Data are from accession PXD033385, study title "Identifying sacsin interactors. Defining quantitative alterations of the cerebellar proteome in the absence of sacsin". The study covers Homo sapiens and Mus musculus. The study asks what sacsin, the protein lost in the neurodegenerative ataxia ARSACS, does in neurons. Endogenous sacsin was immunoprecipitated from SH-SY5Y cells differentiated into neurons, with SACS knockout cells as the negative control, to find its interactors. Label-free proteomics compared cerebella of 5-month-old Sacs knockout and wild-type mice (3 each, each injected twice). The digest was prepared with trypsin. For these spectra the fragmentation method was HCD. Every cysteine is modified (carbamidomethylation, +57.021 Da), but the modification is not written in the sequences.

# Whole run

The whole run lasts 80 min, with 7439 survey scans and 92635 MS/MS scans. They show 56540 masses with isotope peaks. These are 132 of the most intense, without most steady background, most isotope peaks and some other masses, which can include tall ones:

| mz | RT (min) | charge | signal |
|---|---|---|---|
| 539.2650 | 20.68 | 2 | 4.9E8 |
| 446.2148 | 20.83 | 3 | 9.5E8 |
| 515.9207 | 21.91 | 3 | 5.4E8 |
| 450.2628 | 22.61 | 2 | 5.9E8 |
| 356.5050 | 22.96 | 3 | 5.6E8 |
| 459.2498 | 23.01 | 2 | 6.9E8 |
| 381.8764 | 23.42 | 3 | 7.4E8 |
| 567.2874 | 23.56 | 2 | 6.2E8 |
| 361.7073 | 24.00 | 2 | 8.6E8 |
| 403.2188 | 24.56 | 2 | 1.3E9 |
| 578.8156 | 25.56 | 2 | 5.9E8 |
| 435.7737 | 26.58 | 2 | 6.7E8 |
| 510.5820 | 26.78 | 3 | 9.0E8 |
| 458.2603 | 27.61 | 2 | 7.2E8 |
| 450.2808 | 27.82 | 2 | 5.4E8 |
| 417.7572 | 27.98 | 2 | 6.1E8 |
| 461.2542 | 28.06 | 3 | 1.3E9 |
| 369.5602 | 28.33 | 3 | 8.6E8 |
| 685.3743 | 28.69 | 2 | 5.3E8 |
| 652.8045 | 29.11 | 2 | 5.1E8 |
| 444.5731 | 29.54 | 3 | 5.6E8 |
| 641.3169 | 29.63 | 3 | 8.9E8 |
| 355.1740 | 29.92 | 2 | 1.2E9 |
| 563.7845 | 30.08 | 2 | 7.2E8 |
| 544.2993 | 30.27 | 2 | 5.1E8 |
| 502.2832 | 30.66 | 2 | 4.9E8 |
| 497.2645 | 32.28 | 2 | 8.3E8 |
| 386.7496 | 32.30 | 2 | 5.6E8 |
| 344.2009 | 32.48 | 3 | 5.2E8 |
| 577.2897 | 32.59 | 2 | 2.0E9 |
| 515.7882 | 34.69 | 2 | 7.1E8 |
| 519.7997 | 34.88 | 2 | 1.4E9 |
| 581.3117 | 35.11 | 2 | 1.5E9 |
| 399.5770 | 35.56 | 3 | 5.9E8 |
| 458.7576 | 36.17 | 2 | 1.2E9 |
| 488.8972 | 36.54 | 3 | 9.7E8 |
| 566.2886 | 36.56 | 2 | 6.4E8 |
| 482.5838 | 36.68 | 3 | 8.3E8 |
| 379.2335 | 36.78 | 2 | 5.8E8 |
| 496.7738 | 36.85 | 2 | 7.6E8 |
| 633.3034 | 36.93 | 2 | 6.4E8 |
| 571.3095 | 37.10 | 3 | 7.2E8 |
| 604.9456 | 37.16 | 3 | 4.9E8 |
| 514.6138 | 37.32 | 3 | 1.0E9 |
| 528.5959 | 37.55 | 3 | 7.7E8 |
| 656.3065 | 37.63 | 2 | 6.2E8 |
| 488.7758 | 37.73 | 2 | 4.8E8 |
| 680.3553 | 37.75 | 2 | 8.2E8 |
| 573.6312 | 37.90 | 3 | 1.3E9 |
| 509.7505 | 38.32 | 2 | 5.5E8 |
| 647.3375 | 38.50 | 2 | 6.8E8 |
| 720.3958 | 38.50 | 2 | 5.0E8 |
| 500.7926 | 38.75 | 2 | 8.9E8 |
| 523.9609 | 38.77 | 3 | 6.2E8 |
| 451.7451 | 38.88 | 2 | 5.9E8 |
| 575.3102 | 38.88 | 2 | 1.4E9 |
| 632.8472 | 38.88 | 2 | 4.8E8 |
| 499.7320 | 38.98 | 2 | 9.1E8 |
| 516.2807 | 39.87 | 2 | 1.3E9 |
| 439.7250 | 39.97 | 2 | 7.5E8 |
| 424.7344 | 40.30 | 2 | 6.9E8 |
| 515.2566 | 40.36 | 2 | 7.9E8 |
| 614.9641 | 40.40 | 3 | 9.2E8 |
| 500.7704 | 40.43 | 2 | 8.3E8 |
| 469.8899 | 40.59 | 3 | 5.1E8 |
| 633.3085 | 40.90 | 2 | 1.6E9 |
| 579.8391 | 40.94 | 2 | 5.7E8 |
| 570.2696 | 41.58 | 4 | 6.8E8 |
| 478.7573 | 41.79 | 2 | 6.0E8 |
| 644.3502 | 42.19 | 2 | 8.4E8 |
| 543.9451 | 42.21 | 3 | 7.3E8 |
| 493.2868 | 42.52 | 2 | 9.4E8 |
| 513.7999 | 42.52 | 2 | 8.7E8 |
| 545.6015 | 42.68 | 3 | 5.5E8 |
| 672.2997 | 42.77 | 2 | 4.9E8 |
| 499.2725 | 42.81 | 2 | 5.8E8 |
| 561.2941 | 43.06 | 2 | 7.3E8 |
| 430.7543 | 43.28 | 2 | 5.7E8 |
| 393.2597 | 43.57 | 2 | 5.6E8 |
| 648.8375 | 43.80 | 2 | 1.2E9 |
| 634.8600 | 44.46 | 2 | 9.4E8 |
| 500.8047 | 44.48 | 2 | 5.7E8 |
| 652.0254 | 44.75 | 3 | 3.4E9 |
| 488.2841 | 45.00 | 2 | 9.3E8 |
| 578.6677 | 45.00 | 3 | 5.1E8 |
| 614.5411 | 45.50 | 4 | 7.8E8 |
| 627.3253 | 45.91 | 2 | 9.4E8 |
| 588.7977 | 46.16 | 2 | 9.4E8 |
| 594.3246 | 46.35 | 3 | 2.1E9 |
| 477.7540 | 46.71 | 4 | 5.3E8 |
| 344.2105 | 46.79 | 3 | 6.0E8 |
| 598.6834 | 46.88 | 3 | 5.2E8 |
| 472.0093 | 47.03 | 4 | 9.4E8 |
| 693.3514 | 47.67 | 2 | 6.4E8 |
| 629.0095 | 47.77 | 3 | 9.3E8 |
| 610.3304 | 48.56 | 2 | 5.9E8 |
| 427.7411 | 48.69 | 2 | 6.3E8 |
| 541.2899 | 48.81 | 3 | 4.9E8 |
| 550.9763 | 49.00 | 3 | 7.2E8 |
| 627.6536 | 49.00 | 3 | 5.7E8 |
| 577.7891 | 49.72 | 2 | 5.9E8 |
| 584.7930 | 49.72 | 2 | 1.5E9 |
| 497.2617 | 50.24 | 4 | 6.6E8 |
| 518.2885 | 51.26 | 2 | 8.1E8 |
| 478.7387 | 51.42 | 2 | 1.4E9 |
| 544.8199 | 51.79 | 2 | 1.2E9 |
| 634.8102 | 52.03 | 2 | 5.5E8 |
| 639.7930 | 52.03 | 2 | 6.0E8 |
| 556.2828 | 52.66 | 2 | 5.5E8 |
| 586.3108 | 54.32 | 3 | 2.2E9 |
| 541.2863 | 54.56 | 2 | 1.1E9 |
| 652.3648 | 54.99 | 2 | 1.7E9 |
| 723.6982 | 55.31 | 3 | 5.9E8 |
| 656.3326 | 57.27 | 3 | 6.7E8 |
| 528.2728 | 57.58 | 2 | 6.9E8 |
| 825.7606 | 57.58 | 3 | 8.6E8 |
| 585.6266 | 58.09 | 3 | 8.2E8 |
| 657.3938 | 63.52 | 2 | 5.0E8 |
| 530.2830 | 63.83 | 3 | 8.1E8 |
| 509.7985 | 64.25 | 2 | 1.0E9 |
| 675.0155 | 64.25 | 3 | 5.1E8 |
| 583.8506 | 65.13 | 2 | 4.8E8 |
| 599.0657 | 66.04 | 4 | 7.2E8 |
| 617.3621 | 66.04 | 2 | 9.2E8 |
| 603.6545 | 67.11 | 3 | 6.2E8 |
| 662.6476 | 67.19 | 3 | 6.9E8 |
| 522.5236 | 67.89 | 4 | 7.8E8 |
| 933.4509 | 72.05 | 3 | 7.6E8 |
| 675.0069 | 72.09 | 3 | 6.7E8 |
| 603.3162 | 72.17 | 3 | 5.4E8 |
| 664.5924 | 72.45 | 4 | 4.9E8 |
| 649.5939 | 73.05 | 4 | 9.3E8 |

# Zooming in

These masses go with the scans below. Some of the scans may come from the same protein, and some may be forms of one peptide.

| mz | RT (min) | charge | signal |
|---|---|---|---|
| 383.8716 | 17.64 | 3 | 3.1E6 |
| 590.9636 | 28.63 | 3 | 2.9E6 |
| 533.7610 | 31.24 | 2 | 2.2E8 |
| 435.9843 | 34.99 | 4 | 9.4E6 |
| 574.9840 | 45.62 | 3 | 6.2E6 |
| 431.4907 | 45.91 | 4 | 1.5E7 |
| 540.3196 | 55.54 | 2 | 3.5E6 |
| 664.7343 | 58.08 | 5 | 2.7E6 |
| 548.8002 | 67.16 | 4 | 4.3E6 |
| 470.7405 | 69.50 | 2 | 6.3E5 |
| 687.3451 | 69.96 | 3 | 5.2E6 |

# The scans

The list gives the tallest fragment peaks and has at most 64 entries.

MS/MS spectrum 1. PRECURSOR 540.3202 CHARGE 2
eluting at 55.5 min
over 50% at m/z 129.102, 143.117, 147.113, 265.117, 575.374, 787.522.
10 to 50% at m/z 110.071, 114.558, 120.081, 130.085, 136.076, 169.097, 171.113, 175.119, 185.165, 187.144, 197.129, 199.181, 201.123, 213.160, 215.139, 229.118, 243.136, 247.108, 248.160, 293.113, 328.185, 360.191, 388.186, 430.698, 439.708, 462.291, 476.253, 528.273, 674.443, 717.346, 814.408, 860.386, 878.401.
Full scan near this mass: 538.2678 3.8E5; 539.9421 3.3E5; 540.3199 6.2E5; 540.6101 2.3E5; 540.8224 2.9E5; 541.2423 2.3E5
Labelled peaks: 147.113: y1, 248.160: y2, 462.291: y4, 575.374: y5, 674.443: y6, 787.522: y7, 293.113: b2, 129.102: y1-H2O, 130.085: y1-NH3, 388.186: b3-H2O, 265.117: a2, 185.165: internal-LV-CO, 187.144: internal-LT-CO, 197.129: internal-LT-H2O, 213.160: internal-LV, 215.139: internal-LT, 136.076: imm(Y)
Interpretation: EYLVLTLTK
Assignment confidence: very high

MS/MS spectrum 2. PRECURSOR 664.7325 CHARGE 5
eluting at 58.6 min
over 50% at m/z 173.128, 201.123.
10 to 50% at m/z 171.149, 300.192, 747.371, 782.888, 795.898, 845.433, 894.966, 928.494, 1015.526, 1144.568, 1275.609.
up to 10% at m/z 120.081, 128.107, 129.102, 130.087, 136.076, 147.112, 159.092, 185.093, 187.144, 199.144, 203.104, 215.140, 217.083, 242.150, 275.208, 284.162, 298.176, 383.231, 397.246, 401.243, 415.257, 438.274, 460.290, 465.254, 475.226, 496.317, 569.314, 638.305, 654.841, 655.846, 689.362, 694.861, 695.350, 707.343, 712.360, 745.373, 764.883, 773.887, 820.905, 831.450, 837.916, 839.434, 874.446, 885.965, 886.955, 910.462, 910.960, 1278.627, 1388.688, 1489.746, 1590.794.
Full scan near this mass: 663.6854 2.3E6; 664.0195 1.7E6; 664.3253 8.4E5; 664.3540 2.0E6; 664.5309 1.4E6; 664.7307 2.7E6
Labelled peaks: 460.290: y4, 747.371: y13^2, 782.888: y14^2, 839.434: y15^2, 242.150: b2, 820.905: b14^2, 773.887: y14-H2O^2, 136.076: imm(Y)
Interpretation: LQDETNLRLEAENNLAAYRQEADEATLAR via the M+2 peak
Assignment confidence: low

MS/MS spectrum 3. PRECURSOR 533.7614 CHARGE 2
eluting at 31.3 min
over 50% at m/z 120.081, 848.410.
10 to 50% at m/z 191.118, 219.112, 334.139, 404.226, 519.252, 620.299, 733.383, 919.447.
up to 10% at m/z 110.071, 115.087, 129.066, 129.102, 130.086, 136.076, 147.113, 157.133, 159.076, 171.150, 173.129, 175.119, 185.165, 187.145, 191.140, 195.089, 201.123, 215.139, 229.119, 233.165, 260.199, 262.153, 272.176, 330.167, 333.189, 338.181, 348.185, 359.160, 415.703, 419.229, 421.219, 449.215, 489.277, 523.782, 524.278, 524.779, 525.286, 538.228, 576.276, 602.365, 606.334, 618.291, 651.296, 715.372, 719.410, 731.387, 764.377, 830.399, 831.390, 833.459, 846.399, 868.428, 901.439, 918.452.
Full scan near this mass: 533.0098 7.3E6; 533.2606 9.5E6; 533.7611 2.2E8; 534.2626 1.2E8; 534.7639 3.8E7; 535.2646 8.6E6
Labelled peaks: 175.119: y1, 262.153: y2, 333.189: y3, 404.226: y4, 519.252: y5, 620.299: y6, 733.383: y7, 848.410: y8, 919.447: y9, 219.112: b2, 334.139: b3, 715.372: y7-H2O, 830.399: y8-H2O, 831.390: y8-NH3, 415.703: y8-H2O^2, 901.439: y9-H2O, 191.118: a2, 159.076: internal-AS, 187.145: internal-LT-CO, 201.123: internal-DL-CO, 215.139: internal-LT, 229.119: internal-DL, 330.167: internal-DLT, 120.081: imm(F)
Interpretation: FADLTDAASR
Assignment confidence: very high

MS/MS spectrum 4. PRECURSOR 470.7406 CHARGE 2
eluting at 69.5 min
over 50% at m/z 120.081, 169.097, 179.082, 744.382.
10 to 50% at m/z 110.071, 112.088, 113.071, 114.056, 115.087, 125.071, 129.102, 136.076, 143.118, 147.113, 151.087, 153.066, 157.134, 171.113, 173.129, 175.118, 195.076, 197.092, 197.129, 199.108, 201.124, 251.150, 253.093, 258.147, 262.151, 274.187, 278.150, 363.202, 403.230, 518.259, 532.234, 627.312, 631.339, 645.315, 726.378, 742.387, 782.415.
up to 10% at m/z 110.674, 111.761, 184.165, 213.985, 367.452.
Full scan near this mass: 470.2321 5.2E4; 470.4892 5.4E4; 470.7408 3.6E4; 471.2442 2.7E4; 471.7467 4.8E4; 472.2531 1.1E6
Labelled peaks: no ion series assigned
Interpretation: unassigned

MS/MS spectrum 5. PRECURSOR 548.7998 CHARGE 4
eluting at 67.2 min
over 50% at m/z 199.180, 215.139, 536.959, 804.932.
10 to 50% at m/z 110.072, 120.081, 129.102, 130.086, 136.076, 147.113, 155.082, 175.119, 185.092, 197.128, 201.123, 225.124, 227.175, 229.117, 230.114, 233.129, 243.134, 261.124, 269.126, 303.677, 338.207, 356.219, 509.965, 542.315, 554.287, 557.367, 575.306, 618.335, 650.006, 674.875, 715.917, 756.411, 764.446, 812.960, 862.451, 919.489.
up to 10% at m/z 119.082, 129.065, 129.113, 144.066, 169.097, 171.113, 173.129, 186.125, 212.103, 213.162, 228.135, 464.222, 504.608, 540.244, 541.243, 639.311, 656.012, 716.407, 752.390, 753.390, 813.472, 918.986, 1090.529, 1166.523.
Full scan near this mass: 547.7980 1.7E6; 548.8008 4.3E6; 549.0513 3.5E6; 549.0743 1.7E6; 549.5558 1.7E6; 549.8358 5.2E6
Labelled peaks: 175.119: y1, 303.677: y4^2, 554.287: y9^2, 618.335: y10^2, 674.875: y11^2, 756.411: y12^2, 504.608: y12^3, 804.932: y13^2, 536.959: y13^3, 862.451: y14^2, 575.306: y14^3, 918.986: y15^2, 656.012: y16^3, 227.175: b2, 356.219: b3, 1090.529: y9-NH3, 338.207: b3-H2O, 199.180: a2, 201.123: internal-ID-CO, 215.139: internal-LE-CO, 225.124: internal-LE-H2O, 229.117: internal-ID, 233.129: internal-PY-CO, 243.134: internal-LE, 261.124: internal-PY, 120.081: imm(F), 129.113: imm(R), 136.076: imm(Y), 919.489: y15^2 iso1
Interpretation: LLEIDPYLKPFAADFQRR
Assignment confidence: very high

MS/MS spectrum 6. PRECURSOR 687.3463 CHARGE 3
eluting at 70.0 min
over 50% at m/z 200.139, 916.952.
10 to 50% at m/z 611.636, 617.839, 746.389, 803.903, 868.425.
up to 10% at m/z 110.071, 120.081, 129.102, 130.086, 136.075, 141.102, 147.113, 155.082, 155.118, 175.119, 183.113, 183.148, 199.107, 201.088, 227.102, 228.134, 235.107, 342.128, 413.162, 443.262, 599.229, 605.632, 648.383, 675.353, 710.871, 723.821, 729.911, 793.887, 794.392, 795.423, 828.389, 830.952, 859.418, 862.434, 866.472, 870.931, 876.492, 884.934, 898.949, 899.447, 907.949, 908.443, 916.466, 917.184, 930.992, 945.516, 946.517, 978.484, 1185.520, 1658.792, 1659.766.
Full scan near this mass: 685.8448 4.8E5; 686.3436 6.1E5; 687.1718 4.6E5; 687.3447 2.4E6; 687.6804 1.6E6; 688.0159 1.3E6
Labelled peaks: 175.119: y1, 648.383: y5, 876.492: y7, 617.839: y10^2, 675.353: y11^2, 710.871: y12^2, 746.389: y13^2, 803.903: y14^2, 868.425: y15^2, 916.952: y16^2, 611.636: y16^3, 228.134: b2, 859.418: y15-H2O^2, 907.949: y16-H2O^2, 908.443: y16-NH3^2, 200.139: a2, 199.107: internal-PE-CO, 227.102: internal-PE, 342.128: internal-PED, 599.229: internal-PEDAAD, 120.081: imm(F)
Interpretation: NIPEDAADMARLDFNLVR
Assignment confidence: very high

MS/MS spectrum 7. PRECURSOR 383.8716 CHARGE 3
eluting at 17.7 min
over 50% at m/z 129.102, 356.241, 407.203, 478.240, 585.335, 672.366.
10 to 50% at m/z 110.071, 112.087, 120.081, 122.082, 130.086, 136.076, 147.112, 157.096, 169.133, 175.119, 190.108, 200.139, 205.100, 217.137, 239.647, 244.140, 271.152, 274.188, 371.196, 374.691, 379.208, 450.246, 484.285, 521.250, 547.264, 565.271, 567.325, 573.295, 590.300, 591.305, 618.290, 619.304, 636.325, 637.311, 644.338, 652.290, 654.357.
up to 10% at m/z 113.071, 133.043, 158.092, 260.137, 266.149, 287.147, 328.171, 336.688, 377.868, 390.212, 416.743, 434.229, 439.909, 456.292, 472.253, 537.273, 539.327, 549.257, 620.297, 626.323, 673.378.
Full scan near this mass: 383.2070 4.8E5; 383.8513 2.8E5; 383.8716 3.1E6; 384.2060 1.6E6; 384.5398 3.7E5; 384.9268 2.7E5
Labelled peaks: 175.119: y1, 274.188: y2, 456.292: y4, 585.335: y5, 672.366: y6, 336.688: y6^2, 244.140: b2, 407.203: b3, 478.240: b4, 565.271: b5, 158.092: y1-NH3, 567.325: y5-H2O, 654.357: y6-H2O, 328.171: y6-NH3^2, 547.264: b5-H2O, 379.208: a3, 450.246: a4, 537.273: a5, 377.868: prec-H2O^3, 112.087: imm(R-NH3), 136.076: imm(Y)
Interpretation: RSYASET[-18.0106]VVR
Assignment confidence: moderate
Next best: RSYASE[-18.0106]TVVR, very low
Positional isomers that this scan does not fully resolve.

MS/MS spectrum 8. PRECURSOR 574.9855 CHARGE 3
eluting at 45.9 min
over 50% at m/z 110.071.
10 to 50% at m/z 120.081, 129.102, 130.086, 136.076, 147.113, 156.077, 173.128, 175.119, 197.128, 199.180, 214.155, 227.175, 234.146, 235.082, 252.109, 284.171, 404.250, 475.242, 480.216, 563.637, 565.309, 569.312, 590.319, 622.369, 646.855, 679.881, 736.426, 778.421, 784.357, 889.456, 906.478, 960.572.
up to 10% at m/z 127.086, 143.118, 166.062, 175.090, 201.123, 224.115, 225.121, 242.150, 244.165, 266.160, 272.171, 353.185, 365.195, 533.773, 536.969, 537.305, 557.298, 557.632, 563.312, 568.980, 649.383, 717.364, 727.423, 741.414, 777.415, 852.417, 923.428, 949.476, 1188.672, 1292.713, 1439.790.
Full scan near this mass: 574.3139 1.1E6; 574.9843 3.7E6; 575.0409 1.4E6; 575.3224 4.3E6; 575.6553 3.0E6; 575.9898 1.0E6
Labelled peaks: 147.113: y1, 284.171: y2, 622.369: y10^2, 679.881: y11^2, 736.426: y12^2, 536.969: y13^3, 252.109: b2, 365.195: b3, 480.216: b4, 533.773: b9^2, 590.319: b10^2, 1292.713: b11, 646.855: b11^2, 1439.790: b12, 129.102: y1-H2O, 130.086: y1-NH3, 266.160: y2-H2O, 727.423: y12-H2O^2, 235.082: b2-NH3, 224.115: a2, 568.980: prec-H2O^3, 569.312: prec-NH3^3, 197.128: internal-PV, 199.180: internal-LL-CO, 227.175: internal-LL, 110.071: imm(H), 120.081: imm(F), 136.076: imm(Y), 537.305: y13^3 iso1
Interpretation: NHLDYRPVALLFHK
Assignment confidence: very high

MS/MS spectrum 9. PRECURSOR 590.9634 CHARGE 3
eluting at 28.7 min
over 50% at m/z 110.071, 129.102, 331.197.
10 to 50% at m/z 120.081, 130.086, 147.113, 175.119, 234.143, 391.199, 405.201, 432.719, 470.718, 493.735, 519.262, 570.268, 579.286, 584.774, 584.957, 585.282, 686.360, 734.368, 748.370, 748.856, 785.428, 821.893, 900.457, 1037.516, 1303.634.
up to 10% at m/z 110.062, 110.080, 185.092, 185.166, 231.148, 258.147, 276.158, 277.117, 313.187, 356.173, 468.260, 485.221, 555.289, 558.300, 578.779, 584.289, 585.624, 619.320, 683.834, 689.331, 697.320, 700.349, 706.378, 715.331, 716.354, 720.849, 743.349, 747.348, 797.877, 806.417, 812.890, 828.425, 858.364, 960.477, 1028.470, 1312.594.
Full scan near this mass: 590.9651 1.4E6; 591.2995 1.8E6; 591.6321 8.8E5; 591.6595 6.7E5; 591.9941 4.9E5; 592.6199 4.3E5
Labelled peaks: 147.113: y1, 234.143: y2, 331.197: y3, 468.260: y4, 686.360: y6, 785.428: y7, 900.457: y8, 1037.516: y9, 519.262: y9^2, 619.320: y11^2, 683.834: y12^2, 748.370: y13^2, 821.893: y14^2, 734.368: b6, 493.735: b8^2, 578.779: b10^2, 1303.634: b11, 720.849: b12^2, 812.890: b14^2, 129.102: y1-H2O, 130.086: y1-NH3, 313.187: y3-H2O, 716.354: b6-H2O, 485.221: b8-NH3^2, 570.268: b10-NH3^2, 706.378: a6, 584.957: prec-H2O^3, 585.282: prec-NH3^3, 185.092: internal-PS, 277.117: internal-FE, 356.173: internal-AFH, 110.071: imm(H), 120.081: imm(F), 579.286: b10^2 iso1
Interpretation: KFEESIHDVAFHPSK
Assignment confidence: very high

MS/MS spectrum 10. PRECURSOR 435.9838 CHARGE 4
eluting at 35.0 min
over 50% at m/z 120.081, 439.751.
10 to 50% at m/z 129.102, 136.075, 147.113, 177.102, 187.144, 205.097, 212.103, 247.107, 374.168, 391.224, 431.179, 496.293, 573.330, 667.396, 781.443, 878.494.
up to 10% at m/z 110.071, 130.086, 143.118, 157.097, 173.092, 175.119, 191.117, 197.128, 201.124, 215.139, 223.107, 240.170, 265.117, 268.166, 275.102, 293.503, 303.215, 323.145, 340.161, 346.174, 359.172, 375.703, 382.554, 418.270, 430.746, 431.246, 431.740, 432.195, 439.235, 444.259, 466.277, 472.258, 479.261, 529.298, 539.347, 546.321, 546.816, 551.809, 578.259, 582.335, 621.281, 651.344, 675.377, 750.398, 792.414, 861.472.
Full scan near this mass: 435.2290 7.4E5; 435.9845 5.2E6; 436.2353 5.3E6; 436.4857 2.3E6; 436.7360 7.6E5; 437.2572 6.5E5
Labelled peaks: 147.113: y1, 303.215: y2, 667.396: y5, 781.443: y6, 391.224: y6^2, 878.494: y7, 439.751: y7^2, 293.503: y7^3, 496.293: y8^2, 546.816: y9^2, 582.335: y10^2, 275.102: b2, 374.168: b3, 578.259: b5, 129.102: y1-H2O, 130.086: y1-NH3, 861.472: y7-NH3, 573.330: y10-H2O^2, 675.377: y12-H2O^2, 247.107: a2, 346.174: a3, 157.097: internal-VG, 173.092: internal-AT, 177.102: internal-GF-CO, 187.144: internal-TL-CO, 197.128: internal-TL-H2O, 205.097: internal-GF, 212.103: internal-PN, 215.139: internal-TL, 340.161: internal-PNQ, 110.071: imm(H), 120.081: imm(F), 136.075: imm(Y)
Interpretation: [-17.0265]-QYVGFATLPNQVHRK
Assignment confidence: very high

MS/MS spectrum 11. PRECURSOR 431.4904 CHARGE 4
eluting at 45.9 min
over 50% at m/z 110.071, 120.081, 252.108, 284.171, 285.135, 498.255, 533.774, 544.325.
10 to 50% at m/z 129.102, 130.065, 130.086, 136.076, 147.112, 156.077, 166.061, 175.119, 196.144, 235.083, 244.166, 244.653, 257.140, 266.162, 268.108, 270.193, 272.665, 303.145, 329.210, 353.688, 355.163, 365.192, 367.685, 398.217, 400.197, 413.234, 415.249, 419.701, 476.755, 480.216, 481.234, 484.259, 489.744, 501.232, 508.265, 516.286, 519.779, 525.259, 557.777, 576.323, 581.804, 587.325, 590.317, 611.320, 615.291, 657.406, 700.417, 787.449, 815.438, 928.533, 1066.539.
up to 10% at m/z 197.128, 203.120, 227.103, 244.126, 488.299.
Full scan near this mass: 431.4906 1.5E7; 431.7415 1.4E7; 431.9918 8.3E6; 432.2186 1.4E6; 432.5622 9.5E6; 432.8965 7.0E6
Same neutral mass as scan 8, at another charge and at about the same time. The peaks in common include that scan's b2, b3, b4, b9^2, b10^2, y1 and y2.
Labelled peaks: 147.112: y1, 284.171: y2, 544.325: y4, 272.665: y4^2, 657.406: y5, 329.210: y5^2, 415.249: y10^3, 252.108: b2, 365.192: b3, 480.216: b4, 400.197: b6^2, 498.255: b8^2, 1066.539: b9, 533.774: b9^2, 590.317: b10^2, 129.102: y1-H2O, 130.086: y1-NH3, 266.162: y2-H2O, 235.083: b2-NH3, 489.744: b8-NH3^2, 525.259: b9-NH3^2, 581.804: b10-NH3^2, 197.128: internal-PV, 257.140: internal-FH-CO, 285.135: internal-FH, 398.217: internal-LFH, 110.071: imm(H), 120.081: imm(F), 136.076: imm(Y)
Interpretation: NHLDYRPVALLFHK
Assignment confidence: very high

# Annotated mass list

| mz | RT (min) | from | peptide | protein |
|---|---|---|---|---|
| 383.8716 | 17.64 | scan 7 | RSYASET[-18.0106]VVR (site uncertain) | Gfap |
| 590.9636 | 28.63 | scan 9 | KFEESIHDVAFHPSK | Strn |
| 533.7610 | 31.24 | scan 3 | FADLTDAASR | Gfap |
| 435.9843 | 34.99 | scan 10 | [-17.0265]-QYVGFATLPNQVHRK | Septin5 |
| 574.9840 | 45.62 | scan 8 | NHLDYRPVALLFHK | Pten |
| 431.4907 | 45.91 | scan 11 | NHLDYRPVALLFHK | Pten |
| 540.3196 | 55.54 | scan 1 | EYLVLTLTK | Pten |
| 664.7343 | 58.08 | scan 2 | LQDETNLRLEAENNLAAYRQEADEATLAR via the M+2 peak (uncertain) | Gfap, if the peptide is right |
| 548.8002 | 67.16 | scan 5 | LLEIDPYLKPFAADFQRR | Gbe1 |
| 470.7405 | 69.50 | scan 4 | not assigned | - |
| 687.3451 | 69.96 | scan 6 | NIPEDAADMARLDFNLVR | Atic |

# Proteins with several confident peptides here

- Scans 1, 8 and 11: 2 peptides of Phosphatidylinositol 3,4,5-trisphosphate 3-phosphatase and dual-specificity protein phosphatase PTEN (Pten, O08586). These scans cover residues 184-197 and 314-322 of its 403 residues.
- Scans 3 and 7: 2 peptides of Glial fibrillary acidic protein (Gfap, P03995). These scans cover residues 11-20 and 258-267 of its 430 residues. Scan 2 may belong here too.